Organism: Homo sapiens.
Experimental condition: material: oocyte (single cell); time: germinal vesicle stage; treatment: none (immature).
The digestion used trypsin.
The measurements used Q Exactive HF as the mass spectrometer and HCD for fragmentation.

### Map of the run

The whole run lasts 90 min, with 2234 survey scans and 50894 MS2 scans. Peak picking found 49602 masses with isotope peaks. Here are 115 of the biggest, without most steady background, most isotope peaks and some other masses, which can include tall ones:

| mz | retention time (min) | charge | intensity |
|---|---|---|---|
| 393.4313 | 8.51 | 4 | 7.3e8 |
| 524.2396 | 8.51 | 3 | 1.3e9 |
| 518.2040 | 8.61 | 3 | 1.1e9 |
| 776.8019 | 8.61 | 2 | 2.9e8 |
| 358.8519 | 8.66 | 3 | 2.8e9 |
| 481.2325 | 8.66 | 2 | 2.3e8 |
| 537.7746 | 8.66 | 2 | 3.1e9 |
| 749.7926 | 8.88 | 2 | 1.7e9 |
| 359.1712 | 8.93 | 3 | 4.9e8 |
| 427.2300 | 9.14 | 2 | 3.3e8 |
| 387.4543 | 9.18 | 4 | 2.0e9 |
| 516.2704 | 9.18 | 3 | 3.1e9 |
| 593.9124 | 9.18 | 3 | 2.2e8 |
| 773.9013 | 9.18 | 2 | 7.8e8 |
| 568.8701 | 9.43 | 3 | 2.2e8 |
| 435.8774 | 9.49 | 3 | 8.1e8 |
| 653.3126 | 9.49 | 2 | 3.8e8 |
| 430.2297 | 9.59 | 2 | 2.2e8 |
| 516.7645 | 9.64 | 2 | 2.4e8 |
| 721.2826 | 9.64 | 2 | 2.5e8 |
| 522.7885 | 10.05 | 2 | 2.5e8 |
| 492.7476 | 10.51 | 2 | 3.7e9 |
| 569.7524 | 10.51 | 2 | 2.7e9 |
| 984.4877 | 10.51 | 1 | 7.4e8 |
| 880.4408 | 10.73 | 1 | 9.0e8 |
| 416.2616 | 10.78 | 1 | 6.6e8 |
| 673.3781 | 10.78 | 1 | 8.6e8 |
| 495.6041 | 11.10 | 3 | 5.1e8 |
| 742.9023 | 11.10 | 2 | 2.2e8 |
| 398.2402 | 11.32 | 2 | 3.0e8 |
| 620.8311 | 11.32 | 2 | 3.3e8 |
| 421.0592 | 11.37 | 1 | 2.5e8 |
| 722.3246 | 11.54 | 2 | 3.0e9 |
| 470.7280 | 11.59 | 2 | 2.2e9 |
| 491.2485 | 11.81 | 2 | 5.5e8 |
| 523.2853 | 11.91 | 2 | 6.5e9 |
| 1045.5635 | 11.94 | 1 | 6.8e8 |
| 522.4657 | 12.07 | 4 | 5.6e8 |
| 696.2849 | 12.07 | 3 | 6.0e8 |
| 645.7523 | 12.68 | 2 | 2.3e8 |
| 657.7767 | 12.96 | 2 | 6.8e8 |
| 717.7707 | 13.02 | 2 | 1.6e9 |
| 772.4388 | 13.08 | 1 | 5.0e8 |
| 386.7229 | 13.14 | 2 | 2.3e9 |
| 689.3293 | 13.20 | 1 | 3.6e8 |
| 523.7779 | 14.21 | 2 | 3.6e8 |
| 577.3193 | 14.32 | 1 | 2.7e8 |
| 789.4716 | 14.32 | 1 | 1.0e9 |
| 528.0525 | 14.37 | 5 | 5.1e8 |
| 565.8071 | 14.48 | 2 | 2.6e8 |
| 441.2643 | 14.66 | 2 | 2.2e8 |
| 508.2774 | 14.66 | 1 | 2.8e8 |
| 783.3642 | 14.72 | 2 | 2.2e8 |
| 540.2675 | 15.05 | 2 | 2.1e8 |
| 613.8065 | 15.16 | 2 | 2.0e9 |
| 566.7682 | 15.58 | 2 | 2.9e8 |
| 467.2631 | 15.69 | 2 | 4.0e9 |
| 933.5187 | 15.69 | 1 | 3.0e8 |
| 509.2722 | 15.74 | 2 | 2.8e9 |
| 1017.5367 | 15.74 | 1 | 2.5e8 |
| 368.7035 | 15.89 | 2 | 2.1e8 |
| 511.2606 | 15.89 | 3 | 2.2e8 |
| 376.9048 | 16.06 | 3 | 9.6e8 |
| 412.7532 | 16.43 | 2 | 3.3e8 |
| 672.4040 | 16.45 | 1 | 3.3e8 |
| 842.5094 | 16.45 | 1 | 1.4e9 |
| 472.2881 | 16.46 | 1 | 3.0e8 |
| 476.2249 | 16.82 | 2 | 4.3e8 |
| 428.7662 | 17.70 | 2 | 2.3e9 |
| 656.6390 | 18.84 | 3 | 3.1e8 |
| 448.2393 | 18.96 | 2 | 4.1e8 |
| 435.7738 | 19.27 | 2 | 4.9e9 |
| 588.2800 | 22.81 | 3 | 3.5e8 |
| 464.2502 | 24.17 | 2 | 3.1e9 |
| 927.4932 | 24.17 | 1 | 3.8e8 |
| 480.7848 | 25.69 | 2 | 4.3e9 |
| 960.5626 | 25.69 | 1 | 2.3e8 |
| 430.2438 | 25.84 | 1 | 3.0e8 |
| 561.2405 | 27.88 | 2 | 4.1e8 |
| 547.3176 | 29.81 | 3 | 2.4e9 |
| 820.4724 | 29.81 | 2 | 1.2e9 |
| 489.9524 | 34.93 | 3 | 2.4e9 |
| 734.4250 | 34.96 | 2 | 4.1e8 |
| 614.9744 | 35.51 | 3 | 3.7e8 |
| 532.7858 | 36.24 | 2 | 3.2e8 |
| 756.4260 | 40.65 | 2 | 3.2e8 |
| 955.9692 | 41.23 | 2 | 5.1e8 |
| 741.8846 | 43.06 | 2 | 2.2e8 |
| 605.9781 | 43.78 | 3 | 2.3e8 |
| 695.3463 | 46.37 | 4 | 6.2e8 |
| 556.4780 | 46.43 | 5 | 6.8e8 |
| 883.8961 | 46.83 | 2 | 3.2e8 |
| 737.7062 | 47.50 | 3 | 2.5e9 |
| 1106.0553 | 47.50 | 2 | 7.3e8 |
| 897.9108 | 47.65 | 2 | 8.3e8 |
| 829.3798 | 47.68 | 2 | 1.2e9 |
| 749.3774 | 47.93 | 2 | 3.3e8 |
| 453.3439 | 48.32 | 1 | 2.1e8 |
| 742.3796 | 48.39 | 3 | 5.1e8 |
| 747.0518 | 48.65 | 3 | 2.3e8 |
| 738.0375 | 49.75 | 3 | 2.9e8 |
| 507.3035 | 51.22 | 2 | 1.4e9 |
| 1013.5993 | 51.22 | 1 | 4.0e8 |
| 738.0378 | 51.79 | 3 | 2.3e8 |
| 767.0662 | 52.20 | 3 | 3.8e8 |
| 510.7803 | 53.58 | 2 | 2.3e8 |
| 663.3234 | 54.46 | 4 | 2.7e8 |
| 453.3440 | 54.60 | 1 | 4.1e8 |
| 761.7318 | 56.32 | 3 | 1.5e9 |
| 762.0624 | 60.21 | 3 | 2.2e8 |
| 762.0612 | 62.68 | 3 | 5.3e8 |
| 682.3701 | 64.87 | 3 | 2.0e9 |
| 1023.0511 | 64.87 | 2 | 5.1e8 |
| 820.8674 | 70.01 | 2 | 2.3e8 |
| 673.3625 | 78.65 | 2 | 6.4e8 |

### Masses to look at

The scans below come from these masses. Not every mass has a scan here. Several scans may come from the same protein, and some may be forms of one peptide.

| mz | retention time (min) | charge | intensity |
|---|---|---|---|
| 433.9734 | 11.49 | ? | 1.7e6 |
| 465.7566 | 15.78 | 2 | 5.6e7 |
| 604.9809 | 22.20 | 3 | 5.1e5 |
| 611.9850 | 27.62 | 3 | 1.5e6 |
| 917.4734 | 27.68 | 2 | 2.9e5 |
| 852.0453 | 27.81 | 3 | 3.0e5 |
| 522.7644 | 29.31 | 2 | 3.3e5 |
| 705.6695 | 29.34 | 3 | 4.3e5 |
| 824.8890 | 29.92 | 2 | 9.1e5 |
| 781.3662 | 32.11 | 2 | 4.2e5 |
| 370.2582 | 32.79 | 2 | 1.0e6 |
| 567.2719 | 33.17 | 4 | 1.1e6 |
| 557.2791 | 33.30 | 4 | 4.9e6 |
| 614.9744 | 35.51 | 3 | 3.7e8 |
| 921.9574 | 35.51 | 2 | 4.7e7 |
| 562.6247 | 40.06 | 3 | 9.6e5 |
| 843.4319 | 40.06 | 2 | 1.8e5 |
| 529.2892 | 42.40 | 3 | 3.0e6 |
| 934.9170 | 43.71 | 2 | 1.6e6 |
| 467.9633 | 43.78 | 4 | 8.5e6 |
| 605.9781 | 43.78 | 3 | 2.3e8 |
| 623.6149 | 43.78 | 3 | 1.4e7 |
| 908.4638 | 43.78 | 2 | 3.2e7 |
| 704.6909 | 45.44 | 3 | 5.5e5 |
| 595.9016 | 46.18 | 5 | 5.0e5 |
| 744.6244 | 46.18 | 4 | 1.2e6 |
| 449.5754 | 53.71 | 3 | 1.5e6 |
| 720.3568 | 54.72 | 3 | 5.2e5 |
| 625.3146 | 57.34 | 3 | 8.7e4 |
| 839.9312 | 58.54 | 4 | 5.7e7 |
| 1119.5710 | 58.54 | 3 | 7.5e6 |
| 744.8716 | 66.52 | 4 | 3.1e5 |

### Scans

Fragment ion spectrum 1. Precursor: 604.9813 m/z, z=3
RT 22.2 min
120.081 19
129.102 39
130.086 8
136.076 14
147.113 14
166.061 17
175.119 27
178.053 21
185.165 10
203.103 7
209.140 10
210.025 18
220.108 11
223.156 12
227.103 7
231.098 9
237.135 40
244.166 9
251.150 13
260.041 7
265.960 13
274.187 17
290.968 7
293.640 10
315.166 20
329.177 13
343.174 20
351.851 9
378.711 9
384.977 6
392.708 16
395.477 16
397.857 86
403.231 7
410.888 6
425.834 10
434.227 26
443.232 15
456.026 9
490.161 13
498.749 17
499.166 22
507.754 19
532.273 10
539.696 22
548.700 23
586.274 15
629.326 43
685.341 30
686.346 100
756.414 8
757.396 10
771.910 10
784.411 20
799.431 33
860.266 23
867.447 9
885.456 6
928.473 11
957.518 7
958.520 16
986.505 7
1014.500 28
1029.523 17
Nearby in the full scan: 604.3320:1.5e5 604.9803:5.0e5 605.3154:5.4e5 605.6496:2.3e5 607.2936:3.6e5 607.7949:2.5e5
Fragment assignments: 175.119 (y1), 274.187 (y2), 403.231 (y3), 532.273 (y4), 629.326 (y5), 315.166 (y5^2+), 686.346 (y6), 799.431 (y7), 928.473 (y8), 1029.523 (y9), 586.274 (b4), 293.640 (b4^2+), 685.341 (b5), 343.174 (b5^2+), 784.411 (b6), 392.708 (b6^2+), 885.456 (b7), 443.232 (b7^2+), 1014.500 (b8), 507.754 (b8^2+), 867.447 (b7-18), 434.227 (b7-18^2+), 498.749 (b8-18^2+), 756.414 (a6), 986.505 (a8), 203.103 (internal-TE-28), 227.103 (internal-PE), 231.098 (internal-TE), 136.076 (immonium Y)
Proposed peptide: HRYEVVTELGPEEVR (high)

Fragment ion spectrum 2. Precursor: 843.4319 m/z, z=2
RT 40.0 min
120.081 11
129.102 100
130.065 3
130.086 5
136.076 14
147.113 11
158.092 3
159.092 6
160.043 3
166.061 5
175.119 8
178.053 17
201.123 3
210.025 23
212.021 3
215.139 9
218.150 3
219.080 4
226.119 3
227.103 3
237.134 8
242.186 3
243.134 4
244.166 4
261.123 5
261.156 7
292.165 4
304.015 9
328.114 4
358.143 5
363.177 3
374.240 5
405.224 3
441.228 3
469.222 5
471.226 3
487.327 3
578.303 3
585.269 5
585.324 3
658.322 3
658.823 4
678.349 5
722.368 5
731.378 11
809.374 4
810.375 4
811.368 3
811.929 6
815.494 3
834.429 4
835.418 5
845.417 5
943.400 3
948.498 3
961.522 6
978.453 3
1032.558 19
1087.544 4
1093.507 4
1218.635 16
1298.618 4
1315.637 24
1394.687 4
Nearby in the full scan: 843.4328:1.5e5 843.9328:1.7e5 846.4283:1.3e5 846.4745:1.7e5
Fragment assignments: 147.113 (y1), 261.156 (y2), 374.240 (y3), 731.378 (y6), 845.417 (y7), 1087.544 (y9), 1315.637 (y11), 658.322 (y11^2+), 722.368 (y12^2+), 243.134 (b2), 129.102 (y1-18), 130.086 (y1-17), 1298.618 (y11-17), 215.139 (a2), 834.429 (prec-18^2+), 358.143 (internal-PME), 471.226 (internal-PMEI), 585.269 (internal-PMEIN), 658.823 (y11^2+ isotope)
Proposed peptide: Q(+0.98)LKPMEINPEMLNK (high)

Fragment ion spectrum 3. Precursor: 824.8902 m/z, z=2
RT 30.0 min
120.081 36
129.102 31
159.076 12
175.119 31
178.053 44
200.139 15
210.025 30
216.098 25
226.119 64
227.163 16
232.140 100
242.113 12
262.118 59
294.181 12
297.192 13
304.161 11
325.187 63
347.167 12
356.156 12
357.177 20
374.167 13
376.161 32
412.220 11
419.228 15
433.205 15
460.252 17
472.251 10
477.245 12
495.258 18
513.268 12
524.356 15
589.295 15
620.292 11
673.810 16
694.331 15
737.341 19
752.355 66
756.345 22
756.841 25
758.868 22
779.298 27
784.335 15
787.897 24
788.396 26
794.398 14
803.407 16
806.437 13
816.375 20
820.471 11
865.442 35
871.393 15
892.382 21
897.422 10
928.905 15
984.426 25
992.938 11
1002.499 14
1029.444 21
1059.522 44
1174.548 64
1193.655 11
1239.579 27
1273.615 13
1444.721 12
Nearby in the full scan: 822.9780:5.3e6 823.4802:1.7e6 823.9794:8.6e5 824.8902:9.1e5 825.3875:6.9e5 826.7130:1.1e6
Fragment assignments: 175.119 (y1), 232.140 (y2), 347.167 (y3), 460.252 (y4), 589.295 (y5), 752.355 (y6), 865.442 (y7), 1002.499 (y8), 1059.522 (y9), 1174.548 (y10), 1273.615 (y11), 694.331 (y12^2+), 262.118 (b2), 376.161 (b3), 784.335 (b7), 897.422 (b8), 756.345 (a7), 816.375 (prec-17^2+), 120.081 (immonium F)
Proposed peptide: FNNVDGHLYELDGR (high)

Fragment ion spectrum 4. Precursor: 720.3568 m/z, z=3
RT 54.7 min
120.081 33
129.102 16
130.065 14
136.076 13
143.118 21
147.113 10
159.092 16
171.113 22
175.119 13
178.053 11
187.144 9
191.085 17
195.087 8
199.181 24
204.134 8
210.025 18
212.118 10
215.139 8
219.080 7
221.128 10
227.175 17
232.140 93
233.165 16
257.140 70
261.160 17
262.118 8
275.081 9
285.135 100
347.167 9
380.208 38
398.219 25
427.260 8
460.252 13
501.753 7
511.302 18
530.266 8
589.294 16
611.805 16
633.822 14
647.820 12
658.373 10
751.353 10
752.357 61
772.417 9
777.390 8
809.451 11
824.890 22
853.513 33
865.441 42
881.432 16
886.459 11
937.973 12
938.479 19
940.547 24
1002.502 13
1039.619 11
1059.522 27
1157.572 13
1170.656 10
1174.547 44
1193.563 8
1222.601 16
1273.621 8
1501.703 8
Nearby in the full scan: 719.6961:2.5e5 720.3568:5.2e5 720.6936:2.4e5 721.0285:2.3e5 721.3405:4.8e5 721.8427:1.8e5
Against scan 3, this peptide measures about 510.28 Da heavier. The peaks in common include scan 3's y4, y5, y6, y7, y8, y9, y10 and y11. Shifted by that mass: that scan's b2 to 772.417 (b6 here), b3 to 886.459 (b7 here).
Fragment assignments: 175.119 (y1), 232.140 (y2), 347.167 (y3), 460.252 (y4), 589.294 (y5), 752.357 (y6), 865.441 (y7), 1002.502 (y8), 501.753 (y8^2+), 1059.522 (y9), 530.266 (y9^2+), 1174.547 (y10), 1273.621 (y11), 1501.703 (y13), 751.353 (y13^2+), 824.890 (y14^2+), 881.432 (y15^2+), 937.973 (y16^2+), 285.135 (b2), 398.219 (b3), 511.302 (b4), 658.373 (b5), 772.417 (b6), 886.459 (b7), 1157.572 (b10), 647.820 (b11^2+), 380.208 (b3-18), 257.140 (a2), 195.087 (internal-GH), 199.181 (internal-IL-28), 227.175 (internal-IL), 233.165 (internal-FI-28), 261.160 (internal-FI), 262.118 (internal-FN), 120.081 (immonium F), 136.076 (immonium Y), 938.479 (y16^2+ isotope)
Proposed peptide: HFILFNNVDGHLYELDGR (fairly high)

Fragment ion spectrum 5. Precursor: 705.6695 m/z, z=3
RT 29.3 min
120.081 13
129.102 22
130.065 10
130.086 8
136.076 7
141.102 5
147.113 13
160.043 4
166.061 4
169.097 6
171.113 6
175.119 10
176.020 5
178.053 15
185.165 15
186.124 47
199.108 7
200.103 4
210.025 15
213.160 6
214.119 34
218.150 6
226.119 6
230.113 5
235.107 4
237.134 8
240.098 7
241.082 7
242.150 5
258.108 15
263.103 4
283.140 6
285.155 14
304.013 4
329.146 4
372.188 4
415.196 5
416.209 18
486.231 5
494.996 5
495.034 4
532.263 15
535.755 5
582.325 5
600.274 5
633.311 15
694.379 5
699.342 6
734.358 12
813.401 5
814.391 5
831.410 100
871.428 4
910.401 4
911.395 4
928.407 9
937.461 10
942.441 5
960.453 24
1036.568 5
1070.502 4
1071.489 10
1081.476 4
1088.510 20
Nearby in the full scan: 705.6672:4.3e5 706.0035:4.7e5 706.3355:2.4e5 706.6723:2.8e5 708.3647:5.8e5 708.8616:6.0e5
Fragment assignments: 175.119 (y1), 532.263 (y4), 633.311 (y5), 734.358 (y6), 831.410 (y7), 416.209 (y7^2+), 960.453 (y8), 1088.510 (y9), 214.119 (b2), 285.155 (b3), 372.188 (b4), 486.231 (b6), 600.274 (b8), 699.342 (b9), 928.407 (b12), 813.401 (y7-18), 814.391 (y7-17), 942.441 (y8-18), 1070.502 (y9-18), 1071.489 (y9-17), 535.755 (y9-18^2+), 910.401 (b12-18), 186.124 (a2), 171.113 (internal-VA), 199.108 (internal-PT), 230.113 (internal-QE-28), 240.098 (internal-QE-18), 258.108 (internal-QE), 329.146 (internal-GVGD)
Proposed peptide: NVASGGGGVGDGVQEPTTGNWR (high)

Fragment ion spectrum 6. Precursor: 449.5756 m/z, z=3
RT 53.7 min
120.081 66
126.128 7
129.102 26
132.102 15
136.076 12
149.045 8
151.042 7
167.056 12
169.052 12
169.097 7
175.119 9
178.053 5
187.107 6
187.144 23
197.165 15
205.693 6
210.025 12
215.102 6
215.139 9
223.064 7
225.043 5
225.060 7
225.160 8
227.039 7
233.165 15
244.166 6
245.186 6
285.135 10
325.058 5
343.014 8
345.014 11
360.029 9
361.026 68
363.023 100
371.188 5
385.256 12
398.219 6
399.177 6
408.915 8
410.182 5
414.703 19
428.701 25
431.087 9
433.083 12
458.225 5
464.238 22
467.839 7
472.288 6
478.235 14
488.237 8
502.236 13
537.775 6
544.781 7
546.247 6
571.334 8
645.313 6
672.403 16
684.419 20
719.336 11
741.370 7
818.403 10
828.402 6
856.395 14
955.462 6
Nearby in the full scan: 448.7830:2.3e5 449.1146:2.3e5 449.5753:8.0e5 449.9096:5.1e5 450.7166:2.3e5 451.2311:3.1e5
Fragment assignments: 132.102 (y1), 245.186 (y2), 215.102 (b2), 458.225 (b4), 818.403 (b7), 955.462 (b8), 478.235 (b8^2+), 187.107 (a2), 120.081 (immonium F)
Proposed peptide: VDDKVNFHFIL (fairly high)

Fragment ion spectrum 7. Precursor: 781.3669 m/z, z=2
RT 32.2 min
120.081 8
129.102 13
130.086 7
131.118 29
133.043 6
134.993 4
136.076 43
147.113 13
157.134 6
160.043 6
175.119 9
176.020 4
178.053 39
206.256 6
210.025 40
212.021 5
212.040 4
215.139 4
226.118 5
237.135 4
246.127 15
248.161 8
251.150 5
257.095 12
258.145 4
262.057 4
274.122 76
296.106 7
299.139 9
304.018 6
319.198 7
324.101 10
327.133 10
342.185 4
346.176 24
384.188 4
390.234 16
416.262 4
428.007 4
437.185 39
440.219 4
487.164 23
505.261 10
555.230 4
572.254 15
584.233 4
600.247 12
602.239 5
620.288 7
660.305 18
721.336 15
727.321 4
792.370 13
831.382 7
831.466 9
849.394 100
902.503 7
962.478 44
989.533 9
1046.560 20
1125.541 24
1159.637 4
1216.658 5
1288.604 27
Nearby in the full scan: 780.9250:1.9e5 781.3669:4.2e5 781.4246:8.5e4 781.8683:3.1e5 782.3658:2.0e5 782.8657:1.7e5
Fragment assignments: 147.113 (y1), 248.161 (y2), 319.198 (y3), 390.234 (y4), 505.261 (y5), 620.288 (y6), 721.336 (y7), 792.370 (y8), 849.394 (y9), 962.478 (y10), 1125.541 (y11), 1288.604 (y12), 274.122 (b2), 437.185 (b3), 600.247 (b4), 129.102 (y1-18), 130.086 (y1-17), 831.382 (y9-18), 246.127 (a2), 572.254 (a4), 296.106 (internal-C(+57.02)Y-28), 299.139 (internal-YY-28), 324.101 (internal-C(+57.02)Y), 327.133 (internal-YY), 440.219 (internal-YYI), 487.164 (internal-C(+57.02)YY), 133.043 (immonium C(cam)), 136.076 (immonium Y)
Proposed peptide: LC(+57.02)YYIGATDDAATK (high)
Probably co-isolated: LGSSGLGSASSIQAAVR, charge 2, m/z 780.93; its peaks: 175.119 (y1), 258.145 (b3), 416.262 (y4), 831.466 (y8), 902.503 (y9), 989.533 (y10), 1046.560 (y11), 1159.637 (y12), 1216.658 (y13)

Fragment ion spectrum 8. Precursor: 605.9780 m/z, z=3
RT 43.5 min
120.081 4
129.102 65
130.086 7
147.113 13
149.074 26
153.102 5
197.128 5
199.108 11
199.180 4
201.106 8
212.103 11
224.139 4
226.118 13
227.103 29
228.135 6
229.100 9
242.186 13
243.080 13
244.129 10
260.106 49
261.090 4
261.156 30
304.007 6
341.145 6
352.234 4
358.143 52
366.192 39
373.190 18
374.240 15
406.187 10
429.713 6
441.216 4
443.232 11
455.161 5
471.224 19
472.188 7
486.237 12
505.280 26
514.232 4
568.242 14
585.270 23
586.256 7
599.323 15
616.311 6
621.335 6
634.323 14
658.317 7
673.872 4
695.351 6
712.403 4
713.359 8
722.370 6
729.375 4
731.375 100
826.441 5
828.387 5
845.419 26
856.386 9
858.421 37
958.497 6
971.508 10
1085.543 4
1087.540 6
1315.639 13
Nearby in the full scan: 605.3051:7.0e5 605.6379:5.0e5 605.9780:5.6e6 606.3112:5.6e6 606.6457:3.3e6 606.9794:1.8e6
Compared with scan 2, the neutral mass is about 130.06 Da heavier. The peaks in common include that scan's y2, y3, y6, y7, y9, y11, y11^2+ and y12^2+. Moved by the same mass: that scan's b2 to 373.190 (b3 here).
Fragment assignments: 147.113 (y1), 261.156 (y2), 374.240 (y3), 505.280 (y4), 634.323 (y5), 731.375 (y6), 366.192 (y6^2+), 845.419 (y7), 958.497 (y8), 1087.540 (y9), 1315.639 (y11), 658.317 (y11^2+), 722.370 (y12^2+), 260.106 (b2), 373.190 (b3), 729.375 (b6), 858.421 (b7), 429.713 (b7^2+), 971.508 (b8), 1085.543 (b9), 129.102 (y1-18), 130.086 (y1-17), 244.129 (y2-17), 616.311 (y5-18), 713.359 (y6-18), 828.387 (y7-17), 243.080 (b2-17), 199.108 (internal-PE-28), 201.106 (internal-PM-28), 212.103 (internal-NP), 227.103 (internal-PE), 228.135 (internal-IN), 229.100 (internal-PM), 242.186 (internal-LK), 261.090 (internal-ME), 341.145 (internal-NPE), 358.143 (internal-PME), 471.224 (internal-PMEI), 472.188 (internal-NPEM), 486.237 (internal-KPME), 585.270 (internal-PMEIN)
Proposed peptide: MQLKPMEINPEMLNK (high)

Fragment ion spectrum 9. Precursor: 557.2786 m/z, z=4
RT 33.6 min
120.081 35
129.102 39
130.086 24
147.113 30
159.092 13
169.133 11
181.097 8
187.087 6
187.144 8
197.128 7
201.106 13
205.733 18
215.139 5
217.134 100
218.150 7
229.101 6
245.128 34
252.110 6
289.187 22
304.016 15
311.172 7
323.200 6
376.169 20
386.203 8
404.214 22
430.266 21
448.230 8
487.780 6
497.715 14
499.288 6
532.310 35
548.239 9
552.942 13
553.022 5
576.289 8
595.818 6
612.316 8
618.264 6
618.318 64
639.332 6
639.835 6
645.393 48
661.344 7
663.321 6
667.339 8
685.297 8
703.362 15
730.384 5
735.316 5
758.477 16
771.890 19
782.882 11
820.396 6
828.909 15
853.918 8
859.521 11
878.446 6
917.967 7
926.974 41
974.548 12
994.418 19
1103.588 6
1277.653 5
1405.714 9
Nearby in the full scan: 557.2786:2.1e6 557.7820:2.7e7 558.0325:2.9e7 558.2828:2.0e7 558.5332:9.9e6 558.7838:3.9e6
Fragment assignments: none made
Proposed peptide: unknown

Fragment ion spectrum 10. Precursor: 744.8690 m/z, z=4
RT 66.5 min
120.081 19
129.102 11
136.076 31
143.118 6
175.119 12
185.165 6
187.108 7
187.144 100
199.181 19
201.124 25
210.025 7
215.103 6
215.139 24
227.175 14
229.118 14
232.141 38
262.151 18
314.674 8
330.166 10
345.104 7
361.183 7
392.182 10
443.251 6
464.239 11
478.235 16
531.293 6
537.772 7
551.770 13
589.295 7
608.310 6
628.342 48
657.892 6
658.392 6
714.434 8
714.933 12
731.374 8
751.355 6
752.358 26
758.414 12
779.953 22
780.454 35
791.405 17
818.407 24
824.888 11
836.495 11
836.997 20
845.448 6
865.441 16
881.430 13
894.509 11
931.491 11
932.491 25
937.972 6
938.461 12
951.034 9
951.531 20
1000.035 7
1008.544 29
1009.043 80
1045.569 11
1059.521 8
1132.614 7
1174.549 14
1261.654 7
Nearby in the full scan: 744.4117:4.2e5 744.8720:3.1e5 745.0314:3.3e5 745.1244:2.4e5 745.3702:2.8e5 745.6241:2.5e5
Relative to scan 4, this peptide measures about 817.40 Da heavier. The peaks in common include scan 4's y6, y7, y9, y10, y13^2+, y14^2+, y15^2+ and y16^2+.
Fragment assignments: 175.119 (y1), 232.141 (y2), 589.295 (y5), 752.358 (y6), 865.441 (y7), 1059.521 (y9), 1174.549 (y10), 751.355 (y13^2+), 824.888 (y14^2+), 881.430 (y15^2+), 937.972 (y16^2+), 215.103 (b2), 818.407 (b7), 478.235 (b8^2+), 551.770 (b9^2+), 608.310 (b10^2+), 187.108 (a2), 120.081 (immonium F), 136.076 (immonium Y)
Proposed peptide: VDDKVNFHFILFNNVDGHLYELDGR (fairly high)

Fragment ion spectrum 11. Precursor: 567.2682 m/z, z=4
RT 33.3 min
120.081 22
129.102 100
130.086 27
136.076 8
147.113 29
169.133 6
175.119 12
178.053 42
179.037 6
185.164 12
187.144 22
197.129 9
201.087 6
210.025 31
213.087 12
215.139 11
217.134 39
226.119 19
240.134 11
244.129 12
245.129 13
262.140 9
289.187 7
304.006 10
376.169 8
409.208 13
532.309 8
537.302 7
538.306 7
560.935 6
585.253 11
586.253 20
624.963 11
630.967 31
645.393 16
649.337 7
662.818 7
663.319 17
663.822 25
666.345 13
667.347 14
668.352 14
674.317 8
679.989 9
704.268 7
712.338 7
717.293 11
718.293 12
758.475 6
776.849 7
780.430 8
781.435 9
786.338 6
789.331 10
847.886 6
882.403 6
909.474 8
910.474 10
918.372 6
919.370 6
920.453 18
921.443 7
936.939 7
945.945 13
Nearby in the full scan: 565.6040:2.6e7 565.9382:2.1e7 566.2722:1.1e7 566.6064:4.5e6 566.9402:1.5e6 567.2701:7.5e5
Fragment assignments: 147.113 (y1), 289.187 (y3), 532.309 (y5), 645.393 (y6), 758.475 (y7), 847.886 (y16^2+), 945.945 (y18^2+), 630.967 (y18^3+), 679.989 (y19^3+), 712.338 (y20^3+), 376.169 (b3), 704.268 (b13^2+), 129.102 (y1-18), 130.086 (y1-17), 936.939 (y18-18^2+), 120.081 (immonium F)
Proposed peptide: MPFPVNHGASSEDTLLKDAAK plus a calcium ion in place of two protons (+37.947 Da), site not determined (fairly high)

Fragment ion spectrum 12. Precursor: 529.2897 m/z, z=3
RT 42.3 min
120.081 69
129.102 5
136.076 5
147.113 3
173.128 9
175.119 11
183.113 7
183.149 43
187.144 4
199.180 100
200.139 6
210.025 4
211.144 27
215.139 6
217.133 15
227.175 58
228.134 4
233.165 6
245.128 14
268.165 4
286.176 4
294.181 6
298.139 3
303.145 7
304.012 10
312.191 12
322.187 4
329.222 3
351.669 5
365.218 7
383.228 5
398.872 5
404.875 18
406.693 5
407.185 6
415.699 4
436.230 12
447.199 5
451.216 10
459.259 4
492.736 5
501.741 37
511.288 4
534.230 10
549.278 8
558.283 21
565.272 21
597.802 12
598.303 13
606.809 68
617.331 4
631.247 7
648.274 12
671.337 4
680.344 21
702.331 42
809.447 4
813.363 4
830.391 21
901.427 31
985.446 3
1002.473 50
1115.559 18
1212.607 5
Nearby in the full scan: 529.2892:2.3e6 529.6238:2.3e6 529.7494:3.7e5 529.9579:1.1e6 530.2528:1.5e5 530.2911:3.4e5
Fragment assignments: 175.119 (y1), 322.187 (y2), 436.230 (y3), 565.272 (y4), 702.331 (y5), 351.669 (y5^2+), 830.391 (y6), 415.699 (y6^2+), 901.427 (y7), 451.216 (y7^2+), 1002.473 (y8), 501.741 (y8^2+), 1115.559 (y9), 558.283 (y9^2+), 1212.607 (y10), 606.809 (y10^2+), 404.875 (y10^3+), 680.344 (y11^2+), 227.175 (b2), 813.363 (y6-17), 406.693 (y6-18^2+), 407.185 (y6-17^2+), 985.446 (y8-17), 492.736 (y8-18^2+), 549.278 (y9-18^2+), 597.802 (y10-18^2+), 671.337 (y11-18^2+), 199.180 (a2), 183.149 (internal-PL-28), 187.144 (internal-LT-28), 211.144 (internal-PL), 215.139 (internal-LT), 217.133 (internal-FP-28), 245.128 (internal-FP), 268.165 (internal-LTA-18), 286.176 (internal-LTA), 294.181 (internal-PLT-18), 312.191 (internal-PLT), 383.228 (internal-PLTA), 459.259 (internal-FPLT), 511.288 (internal-PLTAQ), 120.081 (immonium F), 598.303 (y10-18^2+ isotope)
Proposed peptide: LLFPLTAQHENFR (high)

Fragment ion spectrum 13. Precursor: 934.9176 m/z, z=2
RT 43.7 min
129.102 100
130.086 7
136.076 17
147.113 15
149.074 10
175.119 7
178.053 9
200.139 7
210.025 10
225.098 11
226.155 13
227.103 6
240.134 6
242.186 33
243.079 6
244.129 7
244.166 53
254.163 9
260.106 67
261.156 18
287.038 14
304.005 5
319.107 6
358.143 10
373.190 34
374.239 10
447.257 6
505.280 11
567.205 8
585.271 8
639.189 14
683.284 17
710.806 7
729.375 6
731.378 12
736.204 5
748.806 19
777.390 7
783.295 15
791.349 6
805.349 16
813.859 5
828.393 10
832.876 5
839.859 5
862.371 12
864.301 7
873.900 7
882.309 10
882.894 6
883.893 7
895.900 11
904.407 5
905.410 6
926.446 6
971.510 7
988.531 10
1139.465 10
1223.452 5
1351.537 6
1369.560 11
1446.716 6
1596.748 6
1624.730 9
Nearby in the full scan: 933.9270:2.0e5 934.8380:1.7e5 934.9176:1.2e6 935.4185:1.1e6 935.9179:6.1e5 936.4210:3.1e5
Against scan 8, the neutral mass is about 52.91 Da heavier. The peaks in common include scan 8's b2, b3, b6, y1, y2, y3, y4 and y6.
Fragment assignments: 147.113 (y1), 261.156 (y2), 374.239 (y3), 505.280 (y4), 731.378 (y6), 260.106 (b2), 373.190 (b3), 729.375 (b6), 129.102 (y1-18), 130.086 (y1-17), 244.129 (y2-17), 828.393 (y7-17), 243.079 (b2-17), 358.143 (internal-PEM), 585.271 (internal-PEMLN)
Proposed peptide: MQLKPMEINPEMLNK with an iron(III) ion in place of three protons (+52.911 Da) (unlocalised) (fairly high)

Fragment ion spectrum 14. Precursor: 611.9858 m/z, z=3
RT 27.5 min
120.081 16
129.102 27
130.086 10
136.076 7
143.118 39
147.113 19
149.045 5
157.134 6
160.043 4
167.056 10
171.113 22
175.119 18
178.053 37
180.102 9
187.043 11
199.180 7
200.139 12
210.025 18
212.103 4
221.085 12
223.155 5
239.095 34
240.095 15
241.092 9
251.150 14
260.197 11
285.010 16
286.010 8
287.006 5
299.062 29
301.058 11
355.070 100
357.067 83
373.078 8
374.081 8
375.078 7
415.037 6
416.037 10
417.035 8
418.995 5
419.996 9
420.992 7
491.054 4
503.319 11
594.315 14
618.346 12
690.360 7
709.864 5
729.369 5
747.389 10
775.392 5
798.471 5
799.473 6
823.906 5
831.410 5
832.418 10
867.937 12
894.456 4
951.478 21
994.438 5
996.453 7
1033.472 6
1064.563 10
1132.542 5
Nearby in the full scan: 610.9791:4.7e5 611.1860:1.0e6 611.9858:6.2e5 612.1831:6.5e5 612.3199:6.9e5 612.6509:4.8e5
Fragment assignments: 147.113 (y1), 260.197 (y2), 503.319 (y5), 618.346 (y6), 747.389 (y7), 894.456 (y8), 951.478 (y9), 1064.563 (y10), 775.392 (y14^2+), 832.418 (y15^2+), 867.937 (y16^2+), 171.113 (b2), 129.102 (y1-18), 130.086 (y1-17), 709.864 (y13-17^2+), 823.906 (y15-17^2+), 143.118 (a2), 120.081 (immonium F)
Proposed peptide: VANNQDKLGFEDGSVLK (high)

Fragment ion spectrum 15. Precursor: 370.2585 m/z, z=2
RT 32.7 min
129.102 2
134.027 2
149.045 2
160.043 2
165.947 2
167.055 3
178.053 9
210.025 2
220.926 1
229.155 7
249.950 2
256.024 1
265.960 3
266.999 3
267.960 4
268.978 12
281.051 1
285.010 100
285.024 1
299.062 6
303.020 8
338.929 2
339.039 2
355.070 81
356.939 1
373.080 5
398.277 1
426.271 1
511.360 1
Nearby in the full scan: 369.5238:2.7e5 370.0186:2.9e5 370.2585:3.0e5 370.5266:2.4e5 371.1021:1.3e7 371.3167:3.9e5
Fragment assignments: none made
Proposed peptide: unidentified

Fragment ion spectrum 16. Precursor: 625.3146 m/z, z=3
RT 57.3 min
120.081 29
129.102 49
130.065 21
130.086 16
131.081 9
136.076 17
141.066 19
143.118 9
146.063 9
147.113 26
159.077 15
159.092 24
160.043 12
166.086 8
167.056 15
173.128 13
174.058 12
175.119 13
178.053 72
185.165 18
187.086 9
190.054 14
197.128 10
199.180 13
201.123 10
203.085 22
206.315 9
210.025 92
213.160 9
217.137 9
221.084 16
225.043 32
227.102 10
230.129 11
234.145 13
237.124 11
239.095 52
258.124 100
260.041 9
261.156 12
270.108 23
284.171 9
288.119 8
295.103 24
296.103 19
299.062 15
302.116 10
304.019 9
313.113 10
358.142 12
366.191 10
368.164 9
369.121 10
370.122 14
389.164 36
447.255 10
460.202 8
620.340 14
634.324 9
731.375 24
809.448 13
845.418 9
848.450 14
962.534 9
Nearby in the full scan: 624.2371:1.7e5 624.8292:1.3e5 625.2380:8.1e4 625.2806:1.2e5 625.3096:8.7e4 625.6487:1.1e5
Against scan 8, this peptide measures about 58.01 Da heavier. Shared peaks include that scan's y1, y2, y5, y6, y6^2+ and y7.
Fragment assignments: 147.113 (y1), 261.156 (y2), 131.081 (y2^2+), 634.324 (y5), 731.375 (y6), 366.191 (y6^2+), 845.418 (y7), 174.058 (b1), 302.116 (b2), 129.102 (y1-18), 130.086 (y1-17), 146.063 (a1)
Proposed peptide: (+42.01)-MQLKPM(+15.99)EINPEMLNK (fairly high)

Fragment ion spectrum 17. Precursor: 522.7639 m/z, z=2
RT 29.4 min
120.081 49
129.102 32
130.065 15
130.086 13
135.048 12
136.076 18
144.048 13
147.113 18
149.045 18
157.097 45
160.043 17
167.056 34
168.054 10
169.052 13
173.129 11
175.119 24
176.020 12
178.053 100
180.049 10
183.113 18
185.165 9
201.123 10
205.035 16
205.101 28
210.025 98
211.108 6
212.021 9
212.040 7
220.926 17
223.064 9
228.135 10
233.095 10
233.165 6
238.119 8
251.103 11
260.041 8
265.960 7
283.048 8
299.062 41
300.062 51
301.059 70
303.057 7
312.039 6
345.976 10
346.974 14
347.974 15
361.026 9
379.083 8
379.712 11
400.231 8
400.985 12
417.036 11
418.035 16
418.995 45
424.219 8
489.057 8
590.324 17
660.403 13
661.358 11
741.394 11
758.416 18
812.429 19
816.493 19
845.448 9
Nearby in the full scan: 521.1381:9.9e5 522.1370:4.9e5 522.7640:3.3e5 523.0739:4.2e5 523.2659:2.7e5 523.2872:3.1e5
Fragment assignments: 147.113 (y1), 424.219 (y3), 741.394 (y6), 812.429 (y7), 233.095 (b2), 129.102 (y1-18), 130.086 (y1-17), 205.101 (a2), 120.081 (immonium F), 136.076 (immonium Y)
Proposed peptide: TMAGFINYK (fairly high)

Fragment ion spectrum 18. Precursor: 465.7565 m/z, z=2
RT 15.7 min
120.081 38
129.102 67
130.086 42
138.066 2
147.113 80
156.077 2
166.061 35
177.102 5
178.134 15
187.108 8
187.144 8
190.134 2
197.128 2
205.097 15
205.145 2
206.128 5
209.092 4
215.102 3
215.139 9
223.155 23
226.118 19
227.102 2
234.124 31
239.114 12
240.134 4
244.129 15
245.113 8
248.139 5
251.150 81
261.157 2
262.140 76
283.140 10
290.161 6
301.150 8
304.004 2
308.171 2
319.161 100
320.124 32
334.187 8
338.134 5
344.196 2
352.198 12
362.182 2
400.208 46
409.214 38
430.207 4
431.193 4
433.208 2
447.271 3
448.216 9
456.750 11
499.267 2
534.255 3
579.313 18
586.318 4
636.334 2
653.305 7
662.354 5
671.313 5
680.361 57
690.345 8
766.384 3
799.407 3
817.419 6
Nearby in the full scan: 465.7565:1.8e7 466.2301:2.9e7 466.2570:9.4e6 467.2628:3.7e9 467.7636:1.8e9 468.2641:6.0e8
Fragment assignments: none made
Proposed peptide: none found

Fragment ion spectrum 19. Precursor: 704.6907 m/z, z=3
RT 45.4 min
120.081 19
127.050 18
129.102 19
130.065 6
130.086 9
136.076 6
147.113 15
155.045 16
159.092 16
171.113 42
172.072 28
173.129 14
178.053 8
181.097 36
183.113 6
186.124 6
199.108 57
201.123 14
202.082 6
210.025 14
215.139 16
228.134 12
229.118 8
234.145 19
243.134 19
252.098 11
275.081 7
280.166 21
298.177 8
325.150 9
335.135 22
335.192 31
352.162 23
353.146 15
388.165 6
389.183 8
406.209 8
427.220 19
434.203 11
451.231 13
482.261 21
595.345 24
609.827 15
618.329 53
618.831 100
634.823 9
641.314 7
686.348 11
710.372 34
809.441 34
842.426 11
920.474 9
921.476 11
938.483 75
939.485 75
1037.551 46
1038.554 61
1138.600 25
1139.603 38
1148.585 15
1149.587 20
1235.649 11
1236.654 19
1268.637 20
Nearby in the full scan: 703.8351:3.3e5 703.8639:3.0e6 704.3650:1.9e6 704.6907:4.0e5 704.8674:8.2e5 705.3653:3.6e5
Fragment assignments: 147.113 (y1), 842.426 (y7), 1268.637 (y11), 634.823 (y11^2+), 243.134 (b2), 129.102 (y1-18), 130.086 (y1-17), 938.483 (y8-17), 1038.554 (y9-18), 215.139 (a2), 136.076 (immonium Y), 939.485 (y8-17 isotope)
Proposed peptide: LEIC(+57.02)NLTPDTLTSDTYKK (low)

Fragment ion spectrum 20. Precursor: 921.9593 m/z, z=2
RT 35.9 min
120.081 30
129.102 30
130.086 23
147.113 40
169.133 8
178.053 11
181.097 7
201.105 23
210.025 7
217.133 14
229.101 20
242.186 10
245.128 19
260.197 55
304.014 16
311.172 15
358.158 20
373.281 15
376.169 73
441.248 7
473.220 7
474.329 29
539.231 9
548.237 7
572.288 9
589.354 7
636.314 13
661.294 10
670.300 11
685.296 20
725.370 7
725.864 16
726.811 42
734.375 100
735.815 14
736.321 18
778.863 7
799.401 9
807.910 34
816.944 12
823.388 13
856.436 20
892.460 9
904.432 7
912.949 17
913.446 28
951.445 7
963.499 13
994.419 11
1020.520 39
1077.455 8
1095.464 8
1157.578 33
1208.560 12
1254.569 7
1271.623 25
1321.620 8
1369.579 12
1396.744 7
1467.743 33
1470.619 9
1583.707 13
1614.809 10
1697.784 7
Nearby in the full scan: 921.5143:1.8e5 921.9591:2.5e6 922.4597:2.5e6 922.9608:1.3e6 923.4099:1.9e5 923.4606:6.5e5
Relative to scan 11, the neutral mass is about 423.14 Da lighter. Recurring here: scan 11's b3 and y1. Moved by the same mass, divided by the ion's charge: scan 11's y16^2+ to 636.314 (y12^2+ here), y18^2+ to 734.375 (y14^2+ here).
Fragment assignments: 147.113 (y1), 260.197 (y2), 373.281 (y3), 474.329 (y4), 589.354 (y5), 892.460 (y8), 963.499 (y9), 1020.520 (y10), 1157.578 (y11), 1271.623 (y12), 636.314 (y12^2+), 1467.743 (y14), 734.375 (y14^2+), 1614.809 (y15), 807.910 (y15^2+), 856.436 (y16^2+), 229.101 (b2), 376.169 (b3), 473.220 (b4), 572.288 (b5), 823.388 (b7), 951.445 (b9), 1369.579 (b13), 685.296 (b13^2+), 1470.619 (b14), 735.815 (b14^2+), 1583.707 (b15), 129.102 (y1-18), 130.086 (y1-17), 242.186 (y2-18), 725.370 (y14-18^2+), 725.864 (y14-17^2+), 799.401 (y15-17^2+), 358.158 (b3-18), 726.811 (b14-18^2+), 201.105 (a2), 912.949 (prec-18^2+), 913.446 (prec-17^2+), 217.133 (internal-PF-28), 245.128 (internal-PF), 311.172 (internal-PVN), 441.248 (internal-PFPV), 120.081 (immonium F), 736.321 (b14^2+ isotope)
Proposed peptide: MPFPVNHGASSEDTLLK (high)

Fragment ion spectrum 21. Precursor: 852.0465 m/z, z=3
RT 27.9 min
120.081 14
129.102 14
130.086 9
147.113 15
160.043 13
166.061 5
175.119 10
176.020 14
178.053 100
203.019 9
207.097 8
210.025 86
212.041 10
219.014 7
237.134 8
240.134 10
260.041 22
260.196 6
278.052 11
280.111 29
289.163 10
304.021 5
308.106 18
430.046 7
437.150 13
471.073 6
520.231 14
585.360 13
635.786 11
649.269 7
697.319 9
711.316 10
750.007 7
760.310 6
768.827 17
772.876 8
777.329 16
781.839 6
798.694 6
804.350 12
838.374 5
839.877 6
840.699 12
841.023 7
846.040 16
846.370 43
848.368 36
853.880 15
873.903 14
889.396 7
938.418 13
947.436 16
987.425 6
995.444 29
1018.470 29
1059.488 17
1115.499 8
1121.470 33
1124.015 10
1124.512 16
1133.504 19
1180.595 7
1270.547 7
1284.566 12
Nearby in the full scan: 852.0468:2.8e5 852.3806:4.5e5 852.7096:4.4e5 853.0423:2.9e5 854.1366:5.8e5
Fragment assignments: none made
Proposed peptide: unidentified

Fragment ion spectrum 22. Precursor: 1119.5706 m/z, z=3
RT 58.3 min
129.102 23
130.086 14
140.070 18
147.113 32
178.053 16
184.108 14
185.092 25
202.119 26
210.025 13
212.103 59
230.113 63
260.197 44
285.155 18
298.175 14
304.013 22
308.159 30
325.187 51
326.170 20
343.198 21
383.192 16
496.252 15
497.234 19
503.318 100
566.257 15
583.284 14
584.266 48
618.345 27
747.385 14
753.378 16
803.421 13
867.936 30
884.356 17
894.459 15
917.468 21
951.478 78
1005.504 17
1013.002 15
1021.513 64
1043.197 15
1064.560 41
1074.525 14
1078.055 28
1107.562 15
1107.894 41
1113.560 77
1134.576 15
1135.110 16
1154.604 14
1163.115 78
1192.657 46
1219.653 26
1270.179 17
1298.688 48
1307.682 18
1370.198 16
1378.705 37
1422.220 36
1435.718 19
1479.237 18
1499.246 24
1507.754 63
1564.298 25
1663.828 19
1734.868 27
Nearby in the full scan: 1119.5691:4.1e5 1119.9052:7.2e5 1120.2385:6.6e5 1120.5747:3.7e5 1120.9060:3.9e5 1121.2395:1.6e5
Compared with scan 14, this peptide measures about 1522.75 Da heavier. The peaks in common include that scan's y2, y5, y6, y7, y8, y9, y10 and y16^2+.
Fragment assignments: 147.113 (y1), 260.197 (y2), 503.318 (y5), 618.345 (y6), 747.385 (y7), 894.459 (y8), 951.478 (y9), 1064.560 (y10), 1192.657 (y11), 1307.682 (y12), 1663.828 (y15), 1734.868 (y16), 867.936 (y16^2+), 917.468 (y17^2+), 1021.513 (y19^2+), 1078.055 (y20^2+), 1163.115 (y22^2+), 1219.653 (y23^2+), 1270.179 (y24^2+), 1298.688 (y25^2+), 1378.705 (y26^2+), 1422.220 (y27^2+), 1479.237 (y28^2+), 1507.754 (y29^2+), 1005.504 (y29^3+), 1564.298 (y30^2+), 1043.197 (y30^3+), 230.113 (b2), 343.198 (b3), 129.102 (y1-18), 130.086 (y1-17), 1013.002 (y19-17^2+), 1154.604 (y22-17^2+), 1499.246 (y29-17^2+), 212.103 (b2-18), 325.187 (b3-18), 326.170 (b3-17), 383.192 (b4-17), 496.252 (b5-18), 497.234 (b5-17), 583.284 (b6-18), 584.266 (b6-17), 753.378 (b15-18^2+), 202.119 (a2), 1113.560 (prec-18^3+), 285.155 (internal-IGN)
Proposed peptide: QTIGNSC(+57.02)GTIGLIHAVANNQDKLGFEDGSVLK (high)

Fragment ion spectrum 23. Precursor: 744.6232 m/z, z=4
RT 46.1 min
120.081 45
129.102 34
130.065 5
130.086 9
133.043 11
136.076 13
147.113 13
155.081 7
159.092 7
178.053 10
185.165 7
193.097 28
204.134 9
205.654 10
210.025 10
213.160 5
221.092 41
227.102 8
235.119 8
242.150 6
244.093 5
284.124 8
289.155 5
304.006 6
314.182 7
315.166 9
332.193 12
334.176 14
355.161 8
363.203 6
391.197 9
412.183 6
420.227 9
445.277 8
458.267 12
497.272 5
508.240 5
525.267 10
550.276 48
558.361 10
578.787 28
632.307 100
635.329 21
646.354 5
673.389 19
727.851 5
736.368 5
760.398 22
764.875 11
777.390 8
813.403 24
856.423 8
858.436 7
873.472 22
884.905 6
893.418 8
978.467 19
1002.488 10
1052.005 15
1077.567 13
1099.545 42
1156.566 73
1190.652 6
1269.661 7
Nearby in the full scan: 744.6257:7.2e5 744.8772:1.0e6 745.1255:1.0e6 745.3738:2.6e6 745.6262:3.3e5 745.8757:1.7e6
Fragment assignments: 147.113 (y1), 204.134 (y2), 332.193 (y3), 445.277 (y4), 558.361 (y5), 673.389 (y6), 458.267 (y8^2+), 764.875 (y13^2+), 813.403 (y14^2+), 893.418 (y15^2+), 978.467 (y17^2+), 1052.005 (y18^2+), 646.354 (b5), 760.398 (b6), 1077.567 (b9), 1190.652 (b10), 129.102 (y1-18), 130.086 (y1-17), 314.182 (y3-18), 315.166 (y3-17), 884.905 (y15-17^2+), 1099.545 (y19-18^2+), 1156.566 (y20-18^2+), 235.119 (internal-PH), 242.150 (internal-IQ), 244.093 (internal-EN), 120.081 (immonium F), 133.043 (immonium C(cam))
Proposed peptide: KFIQENIFGIC(+57.02)PHMTEDNKDLIQGK (high)
Probably co-isolated: GYLGPEQLPDC(+57.02)LK, charge 2, m/z 745.37; its peaks: 221.092 (b2), 334.176 (b3), 391.197 (b4), 420.227 (y3), 632.307 (y5), 858.436 (b8), 1002.488 (y8)

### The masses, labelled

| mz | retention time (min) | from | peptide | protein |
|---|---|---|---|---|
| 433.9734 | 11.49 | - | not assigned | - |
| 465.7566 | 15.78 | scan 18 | not assigned | - |
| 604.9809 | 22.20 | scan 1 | HRYEVVTELGPEEVR | DDHD1 |
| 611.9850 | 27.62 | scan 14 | VANNQDKLGFEDGSVLK | UCHL1 |
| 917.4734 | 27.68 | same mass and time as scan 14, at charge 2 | VANNQDKLGFEDGSVLK | UCHL1 |
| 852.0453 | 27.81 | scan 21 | not assigned | - |
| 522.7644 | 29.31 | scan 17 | TMAGFINYK | TRAPPC11 |
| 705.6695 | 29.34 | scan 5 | NVASGGGGVGDGVQEPTTGNWR | DNM1L |
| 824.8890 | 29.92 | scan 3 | FNNVDGHLYELDGR | UCHL1 |
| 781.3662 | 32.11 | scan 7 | LC(+57.02)YYIGATDDAATK | MANF |
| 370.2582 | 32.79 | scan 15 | not assigned | - |
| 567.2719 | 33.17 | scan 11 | MPFPVNHGASSEDTLLKDAAK, carrying a calcium ion in place of two protons (+37.947 Da) at an undetermined site | UCHL1 |
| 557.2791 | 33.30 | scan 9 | not assigned | - |
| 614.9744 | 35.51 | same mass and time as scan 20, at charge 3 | MPFPVNHGASSEDTLLK | UCHL1 |
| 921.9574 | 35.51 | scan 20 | MPFPVNHGASSEDTLLK | UCHL1 |
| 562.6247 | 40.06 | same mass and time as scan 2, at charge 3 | Q(+0.98)LKPMEINPEMLNK | UCHL1 |
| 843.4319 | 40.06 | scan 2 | Q(+0.98)LKPMEINPEMLNK | UCHL1 |
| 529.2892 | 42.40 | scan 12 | LLFPLTAQHENFR | UCHL1 |
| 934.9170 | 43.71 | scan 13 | MQLKPMEINPEMLNK plus an iron(III) ion in place of three protons (+52.911 Da), site not determined | UCHL1 |
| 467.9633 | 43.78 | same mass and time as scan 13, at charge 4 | MQLKPMEINPEMLNK, carrying an iron(III) ion in place of three protons (+52.911 Da) at an undetermined site | UCHL1 |
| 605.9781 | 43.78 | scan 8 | MQLKPMEINPEMLNK | UCHL1 |
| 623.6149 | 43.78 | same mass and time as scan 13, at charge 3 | MQLKPMEINPEMLNK plus an iron(III) ion in place of three protons (+52.911 Da), site not determined | UCHL1 |
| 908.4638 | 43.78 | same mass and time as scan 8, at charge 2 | MQLKPMEINPEMLNK | UCHL1 |
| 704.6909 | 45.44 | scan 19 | LEIC(+57.02)NLTPDTLTSDTYKK (uncertain) | CAPN2, if the peptide is right |
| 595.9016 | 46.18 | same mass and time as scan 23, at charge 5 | KFIQENIFGIC(+57.02)PHMTEDNKDLIQGK | PDIA3 |
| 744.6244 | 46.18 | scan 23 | KFIQENIFGIC(+57.02)PHMTEDNKDLIQGK | PDIA3 |
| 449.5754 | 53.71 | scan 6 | VDDKVNFHFIL | UCHL1 |
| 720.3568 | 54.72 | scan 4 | HFILFNNVDGHLYELDGR | UCHL1 |
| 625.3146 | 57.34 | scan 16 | (+42.01)-MQLKPM(+15.99)EINPEMLNK | UCHL1 |
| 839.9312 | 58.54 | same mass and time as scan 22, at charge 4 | QTIGNSC(+57.02)GTIGLIHAVANNQDKLGFEDGSVLK | UCHL1 |
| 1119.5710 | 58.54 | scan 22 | QTIGNSC(+57.02)GTIGLIHAVANNQDKLGFEDGSVLK | UCHL1 |
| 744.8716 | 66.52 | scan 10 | VDDKVNFHFILFNNVDGHLYELDGR | UCHL1 |

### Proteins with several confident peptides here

- Scans 2, 3, 4, 6, 8, 10, 11, 12, 13, 14, 16, 20 and 22: 11 peptides of Ubiquitin carboxyl-terminal hydrolase isozyme L1 (UCHL1, P09936). These scans cover residues 1-15, 51-63, 84-115 and 154-199 of its 223 residues.